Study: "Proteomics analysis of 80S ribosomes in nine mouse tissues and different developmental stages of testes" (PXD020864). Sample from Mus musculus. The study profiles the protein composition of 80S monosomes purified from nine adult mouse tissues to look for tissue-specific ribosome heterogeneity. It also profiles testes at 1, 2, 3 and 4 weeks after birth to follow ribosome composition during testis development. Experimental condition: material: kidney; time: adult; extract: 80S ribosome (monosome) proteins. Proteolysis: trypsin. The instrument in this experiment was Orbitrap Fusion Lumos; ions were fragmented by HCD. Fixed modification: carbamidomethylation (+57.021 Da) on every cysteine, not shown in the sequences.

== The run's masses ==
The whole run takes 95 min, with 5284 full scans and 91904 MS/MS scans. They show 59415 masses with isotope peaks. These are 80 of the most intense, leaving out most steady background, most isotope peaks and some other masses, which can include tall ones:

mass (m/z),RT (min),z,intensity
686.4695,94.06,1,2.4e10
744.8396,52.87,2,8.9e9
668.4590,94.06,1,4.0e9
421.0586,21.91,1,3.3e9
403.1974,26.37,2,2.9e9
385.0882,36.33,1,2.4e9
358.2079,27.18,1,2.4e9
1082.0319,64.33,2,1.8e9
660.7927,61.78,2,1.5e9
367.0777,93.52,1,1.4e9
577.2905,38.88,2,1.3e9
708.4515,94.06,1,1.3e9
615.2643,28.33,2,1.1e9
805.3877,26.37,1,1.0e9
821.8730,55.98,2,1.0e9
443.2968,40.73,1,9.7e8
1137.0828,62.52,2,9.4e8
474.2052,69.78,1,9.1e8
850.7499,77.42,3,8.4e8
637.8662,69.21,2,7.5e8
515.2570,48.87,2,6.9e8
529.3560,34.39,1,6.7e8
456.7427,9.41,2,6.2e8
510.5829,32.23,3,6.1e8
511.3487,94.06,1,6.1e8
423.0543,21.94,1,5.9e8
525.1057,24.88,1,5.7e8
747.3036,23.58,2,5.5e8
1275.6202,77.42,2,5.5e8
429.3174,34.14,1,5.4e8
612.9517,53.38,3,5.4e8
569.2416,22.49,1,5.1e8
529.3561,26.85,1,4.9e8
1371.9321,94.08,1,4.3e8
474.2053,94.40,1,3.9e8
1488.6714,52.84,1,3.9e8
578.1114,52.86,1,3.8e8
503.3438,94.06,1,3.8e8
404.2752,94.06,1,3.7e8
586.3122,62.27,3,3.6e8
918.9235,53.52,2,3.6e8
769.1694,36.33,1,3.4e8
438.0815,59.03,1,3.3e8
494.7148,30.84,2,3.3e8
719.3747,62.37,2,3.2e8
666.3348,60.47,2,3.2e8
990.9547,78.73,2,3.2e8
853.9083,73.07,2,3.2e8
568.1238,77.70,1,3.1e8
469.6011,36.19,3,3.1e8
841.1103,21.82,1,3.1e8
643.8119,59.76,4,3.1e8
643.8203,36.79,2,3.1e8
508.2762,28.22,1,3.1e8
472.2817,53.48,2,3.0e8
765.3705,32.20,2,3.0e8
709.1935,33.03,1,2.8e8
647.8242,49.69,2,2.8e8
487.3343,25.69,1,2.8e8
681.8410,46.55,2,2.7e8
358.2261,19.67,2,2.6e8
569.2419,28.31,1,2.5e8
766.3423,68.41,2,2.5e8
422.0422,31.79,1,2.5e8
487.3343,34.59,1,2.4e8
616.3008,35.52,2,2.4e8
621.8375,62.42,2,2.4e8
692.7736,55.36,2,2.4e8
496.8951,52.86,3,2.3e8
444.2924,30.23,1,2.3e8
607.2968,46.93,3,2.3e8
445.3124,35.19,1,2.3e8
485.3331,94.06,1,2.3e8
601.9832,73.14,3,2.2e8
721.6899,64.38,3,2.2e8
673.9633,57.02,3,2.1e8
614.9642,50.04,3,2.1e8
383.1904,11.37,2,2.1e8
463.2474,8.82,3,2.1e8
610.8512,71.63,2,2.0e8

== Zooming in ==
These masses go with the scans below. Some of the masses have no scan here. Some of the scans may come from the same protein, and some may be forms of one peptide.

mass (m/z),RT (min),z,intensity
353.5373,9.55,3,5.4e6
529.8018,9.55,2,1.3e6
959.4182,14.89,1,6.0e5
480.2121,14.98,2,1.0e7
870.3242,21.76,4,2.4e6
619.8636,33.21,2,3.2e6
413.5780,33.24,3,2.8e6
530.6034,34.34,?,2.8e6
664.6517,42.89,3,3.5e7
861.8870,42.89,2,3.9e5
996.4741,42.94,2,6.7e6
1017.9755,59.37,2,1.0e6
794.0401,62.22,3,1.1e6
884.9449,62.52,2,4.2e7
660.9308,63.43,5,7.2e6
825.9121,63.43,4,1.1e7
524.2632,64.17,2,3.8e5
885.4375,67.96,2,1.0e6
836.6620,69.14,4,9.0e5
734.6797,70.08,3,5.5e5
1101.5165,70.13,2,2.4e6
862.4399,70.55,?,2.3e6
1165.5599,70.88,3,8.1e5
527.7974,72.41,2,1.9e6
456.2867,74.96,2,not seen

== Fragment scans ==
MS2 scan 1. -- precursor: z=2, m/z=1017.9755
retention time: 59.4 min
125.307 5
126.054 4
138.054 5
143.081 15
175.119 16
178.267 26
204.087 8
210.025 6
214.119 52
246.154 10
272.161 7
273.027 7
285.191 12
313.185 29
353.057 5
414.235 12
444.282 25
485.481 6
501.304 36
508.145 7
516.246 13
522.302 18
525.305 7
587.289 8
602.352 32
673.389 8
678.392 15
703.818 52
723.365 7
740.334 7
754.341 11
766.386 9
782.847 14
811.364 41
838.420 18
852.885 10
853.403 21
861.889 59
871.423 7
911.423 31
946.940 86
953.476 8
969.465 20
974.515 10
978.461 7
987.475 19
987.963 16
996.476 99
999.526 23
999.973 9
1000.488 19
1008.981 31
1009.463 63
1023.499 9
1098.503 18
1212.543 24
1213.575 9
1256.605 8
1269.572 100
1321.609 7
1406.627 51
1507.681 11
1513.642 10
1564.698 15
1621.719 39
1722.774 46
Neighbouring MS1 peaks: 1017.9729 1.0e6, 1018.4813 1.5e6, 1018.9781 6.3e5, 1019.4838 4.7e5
Proposed sequence: [+43.0058]-VAVTGGTHGNEMCGVYLAR [highly likely]
From: N-acyl-aromatic-L-amino acid amidohydrolase (carboxylate-forming) (Acy3, Q91XE4)
Ion assignments:
b1 143.08
y1 175.12
b2 214.12
y2 246.15
int AVT 272.16
a3 285.19
b3 313.19
b4 414.24
y4 522.30
y6 678.39
y12^2+ 703.82
y13^2+ 754.34
b8 766.39
y14^2+ 782.85
y15^2+ 811.36
y7 838.42
y16-H2O^2+ 852.89
y16^2+ 861.89
y17^2+ 911.42
y18^2+ 946.94
y8 969.47
precursor-H2O^2+ 1008.98
precursor-NH3^2+ 1009.46
y9 1098.50
y10 1212.54
y11 1269.57
y12 1406.63
y13 1507.68
b15 1513.64
y14 1564.70
y15 1621.72
y16 1722.77

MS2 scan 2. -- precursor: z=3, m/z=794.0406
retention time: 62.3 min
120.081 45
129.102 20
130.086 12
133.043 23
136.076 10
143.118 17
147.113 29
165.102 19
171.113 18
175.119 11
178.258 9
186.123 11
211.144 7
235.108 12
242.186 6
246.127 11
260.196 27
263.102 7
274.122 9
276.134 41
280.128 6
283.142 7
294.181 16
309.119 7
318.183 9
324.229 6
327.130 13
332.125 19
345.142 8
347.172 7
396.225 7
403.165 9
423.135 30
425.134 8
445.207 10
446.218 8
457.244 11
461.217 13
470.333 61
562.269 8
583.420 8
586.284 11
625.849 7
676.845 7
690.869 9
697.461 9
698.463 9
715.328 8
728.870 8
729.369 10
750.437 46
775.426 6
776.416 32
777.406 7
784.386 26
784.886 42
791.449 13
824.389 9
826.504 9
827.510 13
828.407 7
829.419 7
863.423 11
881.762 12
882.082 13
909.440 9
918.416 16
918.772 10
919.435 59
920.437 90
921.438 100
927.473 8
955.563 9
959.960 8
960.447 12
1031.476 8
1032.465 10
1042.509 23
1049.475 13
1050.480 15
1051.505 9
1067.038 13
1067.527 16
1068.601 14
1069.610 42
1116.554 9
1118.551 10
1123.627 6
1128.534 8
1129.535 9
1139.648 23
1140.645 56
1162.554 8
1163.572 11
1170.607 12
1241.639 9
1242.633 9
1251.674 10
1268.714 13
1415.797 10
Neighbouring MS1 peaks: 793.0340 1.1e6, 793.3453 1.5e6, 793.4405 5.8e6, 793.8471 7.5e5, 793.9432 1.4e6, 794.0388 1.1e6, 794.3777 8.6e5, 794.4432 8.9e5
Proposed sequence: SCTLTFLGSTATPDDPYEVKR and a sodium ion in place of a proton (+21.982 Da), position not fixed by the fragments [less likely]; alternatively GPNTSFSFSNYHANSRYRFK [less likely]
The evidence is split between these peptides.
From: N-acyl-aromatic-L-amino acid amidohydrolase (carboxylate-forming) (Acy3, Q91XE4), if the peptide is right
Ion assignments under the best match:
imm. F 120.08
imm. C(cam) 133.04
imm. Y 136.08
y1 175.12
y6^2+ 396.23
y6 791.45
y16^2+ 909.44
y17^2+ 959.96
b10-H2O 1050.48
y19^2+ 1067.04

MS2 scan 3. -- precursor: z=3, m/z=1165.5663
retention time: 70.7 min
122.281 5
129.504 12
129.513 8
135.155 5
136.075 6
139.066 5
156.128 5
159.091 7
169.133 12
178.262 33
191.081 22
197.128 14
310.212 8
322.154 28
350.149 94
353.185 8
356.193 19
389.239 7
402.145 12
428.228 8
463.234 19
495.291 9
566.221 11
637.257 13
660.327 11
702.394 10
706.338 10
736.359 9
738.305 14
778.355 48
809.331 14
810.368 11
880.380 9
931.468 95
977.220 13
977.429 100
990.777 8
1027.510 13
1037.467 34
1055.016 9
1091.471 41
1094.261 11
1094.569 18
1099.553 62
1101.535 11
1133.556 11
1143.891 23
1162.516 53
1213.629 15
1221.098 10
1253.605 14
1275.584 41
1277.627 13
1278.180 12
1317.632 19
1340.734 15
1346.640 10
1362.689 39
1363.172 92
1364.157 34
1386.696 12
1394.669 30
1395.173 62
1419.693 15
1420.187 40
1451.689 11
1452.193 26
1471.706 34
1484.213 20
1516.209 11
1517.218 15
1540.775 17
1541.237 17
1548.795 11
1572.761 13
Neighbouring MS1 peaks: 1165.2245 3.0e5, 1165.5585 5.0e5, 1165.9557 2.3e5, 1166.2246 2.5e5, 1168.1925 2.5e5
Proposed sequence: YWLQNPGELQ[+0.9840]RPSFSAM[+15.9949]PVLANPAATAACCR at M+1 [more likely than not]; alternatively YWLQNPGELQRPSFSAM[+15.9949]PVLANPAATAACCR at M+2 [less likely]; alternatively YWLQN[+0.9840]PGELQRPSFSAM[+15.9949]PVLANPAATAACCR at M+1 [less likely]
A deamidated peptide is hard to tell from a heavier isotope of the unmodified one.
From: N-acyl-aromatic-L-amino acid amidohydrolase (carboxylate-forming) (Acy3, Q91XE4)
Ion assignments under the best match:
imm. Y 136.08
imm. W 159.09
int PV-CO 169.13
int PV 197.13
int PVL 310.21
a2 322.15
b2 350.15
int LQN 356.19
int WLQ 428.23
b3 463.23
int PVLAN 495.29
y4 566.22
y5 637.26
y14^2+ 736.36
y6 738.31
y7 809.33
y8 880.38
y9 977.43
y10 1091.47
b9 1101.54
precursor-CH4SO^3+ 1143.89
y11 1162.52
y23^2+ 1253.61
y12 1275.58
y25^2+ 1346.64
y26-CH4SO^2+ 1363.17
b11 1386.70
y26^2+ 1395.17
b26-H2O^2+ 1420.19
y27^2+ 1452.19
y14 1471.71
y28-CH4SO^2+ 1484.21
y28^2+ 1516.21
y29^2+ 1572.76

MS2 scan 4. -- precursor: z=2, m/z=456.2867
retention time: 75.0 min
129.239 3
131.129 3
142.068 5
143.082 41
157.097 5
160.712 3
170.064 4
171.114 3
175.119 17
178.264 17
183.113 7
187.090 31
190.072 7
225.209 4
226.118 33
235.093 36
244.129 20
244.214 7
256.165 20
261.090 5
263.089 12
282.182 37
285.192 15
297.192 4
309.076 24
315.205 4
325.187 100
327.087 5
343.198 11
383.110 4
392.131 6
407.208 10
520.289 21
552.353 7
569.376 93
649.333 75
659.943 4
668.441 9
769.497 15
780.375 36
Proposed sequence: [+43.0058]-VTVPALLR [more likely than not]
From: N-acyl-aromatic-L-amino acid amidohydrolase (carboxylate-forming) (Acy3, Q91XE4), if the peptide is right
Ion assignments:
b1 143.08
y1 175.12
b2-H2O 226.12
b2 244.13
int PAL 282.18
y5^2+ 285.19
a3 315.21
b3-H2O 325.19
b3 343.20
y5-NH3 552.35
y5 569.38
y6 668.44
y7 769.50

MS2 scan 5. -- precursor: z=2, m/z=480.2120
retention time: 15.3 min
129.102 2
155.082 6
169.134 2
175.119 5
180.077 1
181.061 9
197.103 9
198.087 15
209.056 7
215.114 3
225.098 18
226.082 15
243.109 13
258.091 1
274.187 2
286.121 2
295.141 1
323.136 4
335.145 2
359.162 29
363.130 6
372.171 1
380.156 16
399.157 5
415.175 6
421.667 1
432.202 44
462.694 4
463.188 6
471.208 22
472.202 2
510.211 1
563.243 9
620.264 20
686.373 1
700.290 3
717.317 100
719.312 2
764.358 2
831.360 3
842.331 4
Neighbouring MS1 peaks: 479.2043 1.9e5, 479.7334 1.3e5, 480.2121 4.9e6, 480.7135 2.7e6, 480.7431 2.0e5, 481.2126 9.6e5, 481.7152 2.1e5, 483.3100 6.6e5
Proposed sequence: QNPGMPCR [almost certain]
From: N-acyl-aromatic-L-amino acid amidohydrolase (carboxylate-forming) (Acy3, Q91XE4)
Ion assignments:
int PG 155.08
y1 175.12
a2 215.11
b2-H2O 225.10
b2-NH3 226.08
b2 243.11
int PC 258.09
int PGM 286.12
b3-NH3 323.14
y6^2+ 359.16
b4-NH3 380.16
y3-NH3 415.18
y3 432.20
precursor-H2O^2+ 471.21
b5-H2O 510.21
y4 563.24
y5 620.26
y6-NH3 700.29
y6 717.32
y7 831.36

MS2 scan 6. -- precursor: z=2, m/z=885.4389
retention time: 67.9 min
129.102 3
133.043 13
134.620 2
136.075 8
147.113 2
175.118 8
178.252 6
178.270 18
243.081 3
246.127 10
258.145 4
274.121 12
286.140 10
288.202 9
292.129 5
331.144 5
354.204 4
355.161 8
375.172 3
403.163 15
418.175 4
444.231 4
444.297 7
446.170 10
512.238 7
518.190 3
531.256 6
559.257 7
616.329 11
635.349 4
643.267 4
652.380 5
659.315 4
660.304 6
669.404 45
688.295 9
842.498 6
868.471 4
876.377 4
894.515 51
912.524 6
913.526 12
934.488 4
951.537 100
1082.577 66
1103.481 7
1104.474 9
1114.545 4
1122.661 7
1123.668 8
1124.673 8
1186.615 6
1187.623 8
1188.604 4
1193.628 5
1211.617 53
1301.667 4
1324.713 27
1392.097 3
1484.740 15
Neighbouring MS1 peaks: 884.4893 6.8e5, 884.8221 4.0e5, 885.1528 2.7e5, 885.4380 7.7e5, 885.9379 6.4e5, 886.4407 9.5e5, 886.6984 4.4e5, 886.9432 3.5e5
Proposed sequence: N[+0.9840]GICLEMGPQPQGVLR [almost certain]
From: N-acyl-aromatic-L-amino acid amidohydrolase (carboxylate-forming) (Acy3, Q91XE4)
Ion assignments:
imm. C(cam) 133.04
y1 175.12
int IC-CO 246.13
a3 258.15
int IC 274.12
b3 286.14
y2 288.20
int GIC 331.14
int CLE 403.16
a4 418.18
y4 444.30
b4 446.17
a5 531.26
b5 559.26
y6-NH3 652.38
a6 660.30
y6 669.40
b6 688.30
y8 894.52
y9 951.54
y10 1082.58
y11 1211.62
y12 1324.71
y13 1484.74

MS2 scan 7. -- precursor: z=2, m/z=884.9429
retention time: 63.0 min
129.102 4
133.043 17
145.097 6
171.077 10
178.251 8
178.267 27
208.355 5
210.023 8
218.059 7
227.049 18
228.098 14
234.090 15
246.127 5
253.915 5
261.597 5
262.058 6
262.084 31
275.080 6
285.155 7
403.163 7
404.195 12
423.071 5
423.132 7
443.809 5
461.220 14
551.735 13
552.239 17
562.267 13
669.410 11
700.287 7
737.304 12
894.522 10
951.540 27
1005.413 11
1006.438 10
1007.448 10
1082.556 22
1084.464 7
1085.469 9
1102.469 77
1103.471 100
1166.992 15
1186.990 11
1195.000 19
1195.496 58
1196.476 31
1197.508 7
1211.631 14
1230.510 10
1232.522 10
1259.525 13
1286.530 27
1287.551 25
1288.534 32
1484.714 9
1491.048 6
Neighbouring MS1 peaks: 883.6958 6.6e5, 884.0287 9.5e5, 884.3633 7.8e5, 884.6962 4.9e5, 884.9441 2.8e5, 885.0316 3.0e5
Against scan 6, the neutral mass is about 0.99 Da lighter. The peaks in common include scan 6's y6, y8, y9, y10, y11 and y13. Moved by the same mass: scan 6's b3 to 285.16.
Proposed sequence: NGICLEMGPQPQGVLR [highly likely]
From: N-acyl-aromatic-L-amino acid amidohydrolase (carboxylate-forming) (Acy3, Q91XE4)
Ion assignments:
imm. C(cam) 133.04
b3 285.16
y6 669.41
y8 894.52
y9 951.54
y10 1082.56
y11 1211.63
y13 1484.71

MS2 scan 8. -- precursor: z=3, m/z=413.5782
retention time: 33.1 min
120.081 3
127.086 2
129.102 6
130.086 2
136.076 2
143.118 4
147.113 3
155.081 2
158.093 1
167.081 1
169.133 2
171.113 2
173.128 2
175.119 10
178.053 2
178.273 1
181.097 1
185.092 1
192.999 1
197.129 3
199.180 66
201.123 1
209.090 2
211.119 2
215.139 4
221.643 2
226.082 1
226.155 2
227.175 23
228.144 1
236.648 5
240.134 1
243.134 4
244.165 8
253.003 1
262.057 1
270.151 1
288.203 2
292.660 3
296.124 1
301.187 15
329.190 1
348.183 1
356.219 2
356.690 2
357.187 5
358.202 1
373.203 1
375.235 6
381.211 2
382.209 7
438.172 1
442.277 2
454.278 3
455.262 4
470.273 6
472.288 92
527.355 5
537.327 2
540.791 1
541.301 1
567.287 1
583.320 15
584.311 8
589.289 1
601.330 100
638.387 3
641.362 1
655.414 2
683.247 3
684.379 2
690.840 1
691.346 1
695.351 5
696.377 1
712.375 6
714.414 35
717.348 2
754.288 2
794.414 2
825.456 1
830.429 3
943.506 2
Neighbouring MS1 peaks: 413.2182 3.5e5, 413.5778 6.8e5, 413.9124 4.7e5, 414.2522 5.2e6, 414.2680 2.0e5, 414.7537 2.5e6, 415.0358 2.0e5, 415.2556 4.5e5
Proposed sequence: ARELNQLLGPK [highly likely]
From: N-acyl-aromatic-L-amino acid amidohydrolase (carboxylate-forming) (Acy3, Q91XE4)
Ion assignments:
y1-H2O 129.10
y1-NH3 130.09
y1 147.11
b2-NH3 211.12
y2-H2O 226.16
b2 228.14
y2 244.17
b5^2+ 292.66
y3 301.19
a3 329.19
b6-NH3^2+ 348.18
b6^2+ 356.69
b3 357.19
a4 442.28
b4 470.27
y5 527.36
b5-NH3 567.29
b5 584.31
y6-NH3 638.39
y6 655.41
a6 684.38
b6-NH3 695.35
b6 712.38
b7 825.46

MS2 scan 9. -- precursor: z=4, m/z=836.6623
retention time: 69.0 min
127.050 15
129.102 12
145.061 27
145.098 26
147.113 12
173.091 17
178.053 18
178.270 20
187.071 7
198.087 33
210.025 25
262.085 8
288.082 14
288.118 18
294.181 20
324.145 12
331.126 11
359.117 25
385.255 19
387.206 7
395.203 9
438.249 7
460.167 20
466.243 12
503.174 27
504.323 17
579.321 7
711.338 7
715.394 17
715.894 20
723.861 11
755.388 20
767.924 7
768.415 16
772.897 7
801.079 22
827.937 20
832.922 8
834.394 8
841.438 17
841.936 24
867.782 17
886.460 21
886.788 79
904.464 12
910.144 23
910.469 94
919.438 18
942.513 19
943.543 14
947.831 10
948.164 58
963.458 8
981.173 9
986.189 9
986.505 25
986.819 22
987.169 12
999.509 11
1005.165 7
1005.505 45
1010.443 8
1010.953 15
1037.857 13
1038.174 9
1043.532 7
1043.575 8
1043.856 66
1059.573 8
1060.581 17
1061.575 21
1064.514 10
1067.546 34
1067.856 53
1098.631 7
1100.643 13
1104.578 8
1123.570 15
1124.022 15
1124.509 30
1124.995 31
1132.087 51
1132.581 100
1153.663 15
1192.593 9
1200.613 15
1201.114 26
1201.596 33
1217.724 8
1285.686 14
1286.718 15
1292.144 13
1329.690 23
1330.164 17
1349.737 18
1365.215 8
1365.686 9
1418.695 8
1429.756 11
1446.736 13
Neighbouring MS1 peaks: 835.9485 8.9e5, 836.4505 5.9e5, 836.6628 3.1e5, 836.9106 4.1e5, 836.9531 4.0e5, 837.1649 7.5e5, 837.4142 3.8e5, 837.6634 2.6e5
Proposed sequence: [+43.0058]-TADGDLAGTVHPQLQDHDFEPLRPGEPIFK [more likely than not]
From: N-acyl-aromatic-L-amino acid amidohydrolase (carboxylate-forming) (Acy3, Q91XE4), if the peptide is right
Ion assignments:
y1-H2O 129.10
b1 145.06
y1 147.11
b2-H2O 198.09
int DGD 288.08
y2 294.18
b3 331.13
int GTVH 395.20
b5 503.17
y4 504.32
y12^2+ 715.39
y12^2+ isotope 715.89
y13^2+ 772.90
y14-NH3^2+ 832.92
y14^2+ 841.44
y14^2+ isotope 841.94
y23^3+ 886.46
y24^3+ 910.14
y8 943.54
y25^3+ 947.83
y26^3+ 986.19
y27^3+ 1005.17
y28^3+ 1043.53
y19-NH3^2+ 1123.57
y19^2+ 1132.09
y19^2+ isotope 1132.58
y10 1153.66
y20^2+ 1200.61
y20^2+ isotope 1201.11
y22-NH3^2+ 1292.14
y12 1429.76

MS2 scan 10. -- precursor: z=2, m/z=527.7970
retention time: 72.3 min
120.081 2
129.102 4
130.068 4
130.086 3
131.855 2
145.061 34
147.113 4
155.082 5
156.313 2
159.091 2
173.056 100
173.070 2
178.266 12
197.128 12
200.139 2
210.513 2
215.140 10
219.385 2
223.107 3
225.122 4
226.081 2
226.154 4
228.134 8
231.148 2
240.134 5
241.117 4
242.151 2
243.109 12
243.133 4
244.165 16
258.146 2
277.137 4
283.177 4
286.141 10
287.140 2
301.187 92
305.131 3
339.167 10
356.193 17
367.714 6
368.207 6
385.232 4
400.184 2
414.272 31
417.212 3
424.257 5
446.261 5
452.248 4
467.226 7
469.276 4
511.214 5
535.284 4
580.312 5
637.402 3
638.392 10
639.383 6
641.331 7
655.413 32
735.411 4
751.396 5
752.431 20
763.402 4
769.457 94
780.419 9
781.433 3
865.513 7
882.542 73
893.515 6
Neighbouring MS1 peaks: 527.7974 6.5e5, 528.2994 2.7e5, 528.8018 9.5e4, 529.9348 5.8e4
Relative to scan 8, the neutral mass is about 184.13 Da lighter. Shared peaks include that scan's y1, y2, y3 and y6. Moved by the same mass: scan 8's b3 to 173.06 (b1 here), b4 to 286.14 (b2 here), b5 to 400.18 (b3 here), b7 to 641.33 (b5 here).
Proposed sequence: [+43.0058]-ELNQLLGPK [highly likely]
From: N-acyl-aromatic-L-amino acid amidohydrolase (carboxylate-forming) (Acy3, Q91XE4)
Ion assignments:
y1-H2O 129.10
y1-NH3 130.09
a1 145.06
y1 147.11
int GP 155.08
b1 173.06
int LN-CO 200.14
y2-H2O 226.15
int LN 228.13
int QL 242.15
int NQ 243.11
y2 244.17
a2 258.15
y3-H2O 283.18
b2 286.14
y3 301.19
int LNQ 356.19
y7^2+ 385.23
b3 400.18
y4 414.27
int LNQL 469.28
b4-NH3 511.21
y6-NH3 638.39
b5 641.33
y6 655.41
y7-NH3 752.43
y7 769.46
y8-NH3 865.51
y8 882.54

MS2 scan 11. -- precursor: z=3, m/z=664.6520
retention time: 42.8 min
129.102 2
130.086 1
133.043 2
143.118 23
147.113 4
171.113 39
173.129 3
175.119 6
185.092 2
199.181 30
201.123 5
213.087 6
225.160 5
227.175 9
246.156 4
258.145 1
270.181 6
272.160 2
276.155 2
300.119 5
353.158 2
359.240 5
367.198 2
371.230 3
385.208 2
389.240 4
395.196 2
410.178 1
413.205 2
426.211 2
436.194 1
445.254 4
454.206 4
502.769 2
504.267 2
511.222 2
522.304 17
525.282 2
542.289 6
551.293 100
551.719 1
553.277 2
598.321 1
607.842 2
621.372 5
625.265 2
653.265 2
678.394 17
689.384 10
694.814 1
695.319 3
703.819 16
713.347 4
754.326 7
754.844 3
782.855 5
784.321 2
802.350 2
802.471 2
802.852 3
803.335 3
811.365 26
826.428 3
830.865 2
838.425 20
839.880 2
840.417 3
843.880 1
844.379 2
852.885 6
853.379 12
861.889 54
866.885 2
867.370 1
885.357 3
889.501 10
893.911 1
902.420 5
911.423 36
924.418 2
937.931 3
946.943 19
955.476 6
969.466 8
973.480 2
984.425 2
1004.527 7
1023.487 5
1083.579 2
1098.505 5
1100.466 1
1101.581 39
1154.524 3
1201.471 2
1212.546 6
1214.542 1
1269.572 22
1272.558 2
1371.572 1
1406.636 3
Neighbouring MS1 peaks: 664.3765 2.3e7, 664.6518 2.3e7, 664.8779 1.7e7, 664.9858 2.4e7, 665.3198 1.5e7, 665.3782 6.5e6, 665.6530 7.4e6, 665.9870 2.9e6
Compared with scan 1, the neutral mass is about 43.00 Da lighter. The peaks in common include scan 1's y11, y12, y12^2+, y14^2+, y15^2+, y16^2+, y17^2+ and y18^2+. Shifted by that mass: scan 1's b2 to 171.11, b3 to 270.18, b4 to 371.23.
Proposed sequence: VAVTGGTHGNEMCGVYLAR [almost certain]
From: N-acyl-aromatic-L-amino acid amidohydrolase (carboxylate-forming) (Acy3, Q91XE4)
Ion assignments:
imm. C(cam) 133.04
a2 143.12
b2 171.11
int VT-CO 173.13
y1 175.12
int VT 201.12
y2 246.16
int VTG 258.15
b3 270.18
int AVT 272.16
int GGTH 353.16
y3 359.24
b4 371.23
int THGN 410.18
y4 522.30
y5 621.37
y6 678.39
y12-H2O^2+ 694.81
y12^2+ 703.82
y14^2+ 782.86
y15-NH3^2+ 802.85
y15^2+ 811.37
y7 838.43
y16-H2O^2+ 852.89
y16-NH3^2+ 853.38
y16^2+ 861.89
y17-H2O^2+ 902.42
y17^2+ 911.42
y18-H2O^2+ 937.93
y18^2+ 946.94
y8 969.47
b11 1023.49
y9 1098.51
b12 1154.52
y10 1212.55
y11 1269.57
b14 1371.57
y12 1406.64
Probable second peptide in the scan: LIPDSIGKDIEK/2 at m/z 664.38, with y1 147.11, b2 227.18, y2 276.16, y3 389.24, y4 504.27, y6 689.38, y7 802.47, y8 889.50, y9 1004.53, y10 1101.58

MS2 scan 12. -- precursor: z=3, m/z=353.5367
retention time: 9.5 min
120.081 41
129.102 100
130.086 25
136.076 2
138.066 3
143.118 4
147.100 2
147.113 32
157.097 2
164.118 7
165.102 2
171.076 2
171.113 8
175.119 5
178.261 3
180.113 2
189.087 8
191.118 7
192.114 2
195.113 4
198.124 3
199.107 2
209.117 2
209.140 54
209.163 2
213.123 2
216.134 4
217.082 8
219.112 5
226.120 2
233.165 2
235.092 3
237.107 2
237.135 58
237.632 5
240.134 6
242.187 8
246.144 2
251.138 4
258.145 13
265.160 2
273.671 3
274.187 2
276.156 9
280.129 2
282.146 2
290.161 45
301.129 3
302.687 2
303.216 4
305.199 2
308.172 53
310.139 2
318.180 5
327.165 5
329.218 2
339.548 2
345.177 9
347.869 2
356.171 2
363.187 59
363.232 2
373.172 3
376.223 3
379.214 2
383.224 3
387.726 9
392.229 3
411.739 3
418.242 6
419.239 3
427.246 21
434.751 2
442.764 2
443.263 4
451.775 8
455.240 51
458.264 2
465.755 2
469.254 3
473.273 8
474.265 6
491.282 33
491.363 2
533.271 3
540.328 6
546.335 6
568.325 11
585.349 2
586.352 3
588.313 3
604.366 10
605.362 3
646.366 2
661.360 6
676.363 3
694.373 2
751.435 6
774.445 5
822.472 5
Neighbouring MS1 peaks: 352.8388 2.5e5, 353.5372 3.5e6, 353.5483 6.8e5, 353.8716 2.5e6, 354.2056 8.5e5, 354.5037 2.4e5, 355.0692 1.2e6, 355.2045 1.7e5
Proposed sequence: HVAFLKSEK [almost certain]
From: N-acyl-aromatic-L-amino acid amidohydrolase (carboxylate-forming) (Acy3, Q91XE4)
Ion assignments:
imm. F 120.08
y1-H2O 129.10
y1-NH3 130.09
int VA-CO 143.12
y1 147.11
int VA 171.11
int SE-CO 189.09
int AF-CO 191.12
int KS-H2O 198.12
a2 209.14
int KS 216.13
int SE 217.08
int AF 219.11
b2 237.14
y4-NH3^2+ 237.63
int LK 242.19
y4^2+ 246.14
y2-H2O 258.15
y2 276.16
b3-H2O 290.16
y5^2+ 302.69
b3 308.17
int VAF 318.18
int LKS 329.22
y3-H2O 345.18
y3 363.19
y6^2+ 376.22
b7-H2O^2+ 383.22
b7^2+ 392.23
y7^2+ 411.74
a4 427.25
b4 455.24
int LKSE 458.26
y4-H2O 473.27
y4 491.28
a5 540.33
b5 568.33
y5-H2O 586.35
y5 604.37
y6 751.44
y7 822.47

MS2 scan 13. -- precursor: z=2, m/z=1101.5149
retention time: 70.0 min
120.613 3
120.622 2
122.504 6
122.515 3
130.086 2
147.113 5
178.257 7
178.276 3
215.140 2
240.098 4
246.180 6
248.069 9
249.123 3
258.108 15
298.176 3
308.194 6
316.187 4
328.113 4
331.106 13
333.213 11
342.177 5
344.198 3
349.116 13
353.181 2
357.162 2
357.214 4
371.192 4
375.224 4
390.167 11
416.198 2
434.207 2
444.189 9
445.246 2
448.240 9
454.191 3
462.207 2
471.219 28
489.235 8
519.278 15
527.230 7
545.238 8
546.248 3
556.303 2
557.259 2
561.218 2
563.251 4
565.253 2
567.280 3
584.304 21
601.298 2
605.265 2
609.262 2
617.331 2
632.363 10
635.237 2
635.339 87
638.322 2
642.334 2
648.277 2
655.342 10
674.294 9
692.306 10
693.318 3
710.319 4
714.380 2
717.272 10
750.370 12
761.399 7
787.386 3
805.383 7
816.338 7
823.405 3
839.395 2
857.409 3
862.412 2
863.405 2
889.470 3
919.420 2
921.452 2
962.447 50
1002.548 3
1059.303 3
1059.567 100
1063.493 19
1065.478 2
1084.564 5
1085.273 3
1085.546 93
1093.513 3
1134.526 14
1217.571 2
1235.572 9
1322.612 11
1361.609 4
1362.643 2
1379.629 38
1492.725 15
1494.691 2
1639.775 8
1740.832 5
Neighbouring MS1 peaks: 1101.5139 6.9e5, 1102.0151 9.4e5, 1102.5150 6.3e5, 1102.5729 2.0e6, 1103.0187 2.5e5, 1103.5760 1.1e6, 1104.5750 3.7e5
Proposed sequence: SCTLTFLGSTATPDDPYEVK [almost certain]
From: N-acyl-aromatic-L-amino acid amidohydrolase (carboxylate-forming) (Acy3, Q91XE4)
Ion assignments:
y1-NH3 130.09
y1 147.11
int TL 215.14
y2 246.18
b2 248.07
int TF 249.12
int TLT-H2O 298.18
int TLT 316.19
int PDD 328.11
b3-H2O 331.11
b3 349.12
y3-H2O 357.21
int TATP 371.19
y3 375.22
int PYE 390.17
a4 434.21
b4-H2O 444.19
b4 462.21
int PYEV 489.24
b5-H2O 545.24
b5 563.25
y5-H2O 617.33
y5 635.34
b6-H2O 692.31
b6 710.32
int PDDPYE 717.27
y6 750.37
b7-H2O 805.38
b7 823.41
b8-H2O 862.41
y8 962.45
y9 1063.49
y10 1134.53
y11-H2O 1217.57
y11 1235.57
y12 1322.61
y13-H2O 1361.61
y13 1379.63
y14 1492.73
y15 1639.78
y16 1740.83

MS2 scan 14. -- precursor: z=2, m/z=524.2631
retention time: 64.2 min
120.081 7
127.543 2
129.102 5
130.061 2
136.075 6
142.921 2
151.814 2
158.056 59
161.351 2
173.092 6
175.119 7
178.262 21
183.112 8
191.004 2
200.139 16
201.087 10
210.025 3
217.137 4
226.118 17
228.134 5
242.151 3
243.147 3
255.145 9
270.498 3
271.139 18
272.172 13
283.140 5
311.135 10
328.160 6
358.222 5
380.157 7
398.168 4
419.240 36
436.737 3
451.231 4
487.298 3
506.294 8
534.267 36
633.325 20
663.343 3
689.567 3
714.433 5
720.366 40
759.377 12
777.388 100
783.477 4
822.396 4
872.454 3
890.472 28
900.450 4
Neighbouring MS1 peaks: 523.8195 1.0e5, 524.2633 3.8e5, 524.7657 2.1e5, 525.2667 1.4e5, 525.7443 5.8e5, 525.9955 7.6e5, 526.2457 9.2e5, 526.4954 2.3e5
Proposed sequence: [+43.0058]-NLGSVDFPR [highly likely]
From: N-acyl-aromatic-L-amino acid amidohydrolase (carboxylate-forming) (Acy3, Q91XE4)
Ion assignments:
imm. F 120.08
a1 130.06
b1 158.06
y1 175.12
a2 243.15
y2-NH3 255.15
b2 271.14
y2 272.17
b3-NH3 311.14
b3 328.16
b4-NH3 398.17
y3 419.24
y8-H2O^2+ 436.74
y4 534.27
y6 720.37
y7-H2O 759.38
y7 777.39
y8-H2O 872.45
y8 890.47

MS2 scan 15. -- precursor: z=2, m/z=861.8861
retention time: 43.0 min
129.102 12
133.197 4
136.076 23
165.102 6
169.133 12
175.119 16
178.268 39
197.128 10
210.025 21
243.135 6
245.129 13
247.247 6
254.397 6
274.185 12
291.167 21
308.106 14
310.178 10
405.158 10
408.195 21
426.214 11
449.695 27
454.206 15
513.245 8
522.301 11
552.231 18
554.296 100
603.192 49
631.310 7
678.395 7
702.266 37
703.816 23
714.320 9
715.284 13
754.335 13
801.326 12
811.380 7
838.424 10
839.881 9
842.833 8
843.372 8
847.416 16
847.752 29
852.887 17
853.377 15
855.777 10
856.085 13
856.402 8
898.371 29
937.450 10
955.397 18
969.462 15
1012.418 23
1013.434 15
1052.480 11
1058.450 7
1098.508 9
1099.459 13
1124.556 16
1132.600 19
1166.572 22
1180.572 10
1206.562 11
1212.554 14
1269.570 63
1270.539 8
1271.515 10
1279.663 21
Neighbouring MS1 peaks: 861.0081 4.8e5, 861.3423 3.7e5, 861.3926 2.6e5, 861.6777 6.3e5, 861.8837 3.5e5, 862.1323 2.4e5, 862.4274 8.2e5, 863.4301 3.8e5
Against scan 11, this peptide measures about 269.18 Da lighter. The two peak together, so the shorter may have broken off the longer in the ion source. Shared peaks include scan 11's y4, y6, y7, y8, y9, y10, y11 and y12^2+.
Proposed sequence: TGGTHGNEMCGVYLAR [almost certain]
From: N-acyl-aromatic-L-amino acid amidohydrolase (carboxylate-forming) (Acy3, Q91XE4)
Ion assignments:
imm. Y 136.08
y1 175.12
b5 454.21
y4 522.30
y6 678.40
y12^2+ 703.82
y13^2+ 754.34
y7 838.42
precursor-H2O^2+ 852.89
precursor-NH3^2+ 853.38
y8 969.46
y9 1098.51
y10 1212.55
y11 1269.57

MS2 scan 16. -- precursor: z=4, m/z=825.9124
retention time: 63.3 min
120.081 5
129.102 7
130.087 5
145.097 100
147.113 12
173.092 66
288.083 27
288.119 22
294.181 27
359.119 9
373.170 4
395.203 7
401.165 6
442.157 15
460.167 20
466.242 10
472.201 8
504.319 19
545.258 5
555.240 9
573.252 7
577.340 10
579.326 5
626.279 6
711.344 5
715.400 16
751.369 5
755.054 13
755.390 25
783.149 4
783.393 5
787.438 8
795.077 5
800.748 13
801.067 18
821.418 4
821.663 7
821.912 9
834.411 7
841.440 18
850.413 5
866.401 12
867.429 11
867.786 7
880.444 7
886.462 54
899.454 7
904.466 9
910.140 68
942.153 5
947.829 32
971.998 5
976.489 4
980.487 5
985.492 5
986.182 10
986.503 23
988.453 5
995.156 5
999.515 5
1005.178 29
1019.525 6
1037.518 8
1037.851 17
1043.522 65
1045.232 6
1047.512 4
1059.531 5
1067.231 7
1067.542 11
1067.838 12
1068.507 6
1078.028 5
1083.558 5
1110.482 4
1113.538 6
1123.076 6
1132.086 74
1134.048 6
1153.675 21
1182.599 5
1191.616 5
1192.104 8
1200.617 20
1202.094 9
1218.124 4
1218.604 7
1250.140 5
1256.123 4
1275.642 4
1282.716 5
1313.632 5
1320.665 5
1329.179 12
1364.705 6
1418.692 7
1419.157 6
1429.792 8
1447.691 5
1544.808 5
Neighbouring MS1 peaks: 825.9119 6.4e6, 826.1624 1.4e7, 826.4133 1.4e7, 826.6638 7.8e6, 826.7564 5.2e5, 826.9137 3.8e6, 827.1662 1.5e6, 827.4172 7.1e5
Proposed sequence: TADGDLAGTVHPQLQDHDFEPLRPGEPIFK [almost certain]
From: N-acyl-aromatic-L-amino acid amidohydrolase (carboxylate-forming) (Acy3, Q91XE4)
Ion assignments:
imm. F 120.08
y1-H2O 129.10
y1-NH3 130.09
a2 145.10
y1 147.11
b2 173.09
int DGD 288.08
b3 288.12
y2 294.18
int ADGD 359.12
int GTVH 395.20
int DGDL 401.17
b5-H2O 442.16
b5 460.17
y4 504.32
a6 545.26
b6-H2O 555.24
b6 573.25
y10^2+ 577.34
b7-H2O 626.28
y12^2+ 715.40
y19^3+ 755.05
y19^3+ isotope 755.39
y7 787.44
y20^3+ 800.75
precursor-H2O^4+ 821.42
precursor-NH3^4+ 821.66
precursor-NH3^4+ isotope 821.91
y14^2+ 841.44
y23^3+ 886.46
y24^3+ 910.14
y25^3+ 947.83
y26^3+ 986.18
y27^3+ 1005.18
y17^2+ 1019.53
y28^3+ 1043.52
y18^2+ 1083.56
y19-H2O^2+ 1123.08
y19^2+ 1132.09
y10 1153.68
y20-H2O^2+ 1191.62
y20-NH3^2+ 1192.10
y20^2+ 1200.62
y21^2+ 1250.14
y11 1282.72
y23-NH3^2+ 1320.67
y23^2+ 1329.18
y24^2+ 1364.71
y12 1429.79
b27^2+ 1447.69
y13 1544.81

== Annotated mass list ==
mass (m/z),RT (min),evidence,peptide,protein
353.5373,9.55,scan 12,HVAFLKSEK,Acy3
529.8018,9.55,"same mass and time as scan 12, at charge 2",HVAFLKSEK,Acy3
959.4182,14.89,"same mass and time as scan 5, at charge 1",QNPGMPCR,Acy3
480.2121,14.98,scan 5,QNPGMPCR,Acy3
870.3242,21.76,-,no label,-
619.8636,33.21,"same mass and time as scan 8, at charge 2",ARELNQLLGPK,Acy3
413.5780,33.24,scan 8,ARELNQLLGPK,Acy3
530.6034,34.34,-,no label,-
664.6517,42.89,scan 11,VAVTGGTHGNEMCGVYLAR,Acy3
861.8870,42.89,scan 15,TGGTHGNEMCGVYLAR,Acy3
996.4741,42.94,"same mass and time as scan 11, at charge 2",VAVTGGTHGNEMCGVYLAR,Acy3
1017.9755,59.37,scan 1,[+43.0058]-VAVTGGTHGNEMCGVYLAR,Acy3
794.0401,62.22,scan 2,"SCTLTFLGSTATPDDPYEVKR, carrying a sodium ion in place of a proton (+21.982 Da) at an undetermined site (only a guess)","Acy3, if the peptide is right"
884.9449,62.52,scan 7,NGICLEMGPQPQGVLR,Acy3
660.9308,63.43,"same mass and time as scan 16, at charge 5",TADGDLAGTVHPQLQDHDFEPLRPGEPIFK,Acy3
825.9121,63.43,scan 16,TADGDLAGTVHPQLQDHDFEPLRPGEPIFK,Acy3
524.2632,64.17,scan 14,[+43.0058]-NLGSVDFPR,Acy3
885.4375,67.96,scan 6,N[+0.9840]GICLEMGPQPQGVLR,Acy3
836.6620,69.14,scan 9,[+43.0058]-TADGDLAGTVHPQLQDHDFEPLRPGEPIFK (uncertain),"Acy3, if the peptide is right"
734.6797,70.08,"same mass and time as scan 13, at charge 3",SCTLTFLGSTATPDDPYEVK,Acy3
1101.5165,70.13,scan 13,SCTLTFLGSTATPDDPYEVK,Acy3
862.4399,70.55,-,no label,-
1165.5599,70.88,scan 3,YWLQNPGELQ[+0.9840]RPSFSAM[+15.9949]PVLANPAATAACCR at M+1 (uncertain),Acy3
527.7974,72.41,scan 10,[+43.0058]-ELNQLLGPK,Acy3
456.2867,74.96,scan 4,[+43.0058]-VTVPALLR (uncertain),"Acy3, if the peptide is right"

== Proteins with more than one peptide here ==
- Scans 1, 3, 5, 6, 7, 8, 10, 11, 12, 13, 14, 15 and 16: 11 peptides of N-acyl-aromatic-L-amino acid amidohydrolase (carboxylate-forming) (Acy3, Q91XE4). These scans cover residues 14-63, 72-91, 93-103, 145-152, 172-187, 224-262 and 291-299 of its 318 residues. Scans 2, 4 and 9 may belong here too.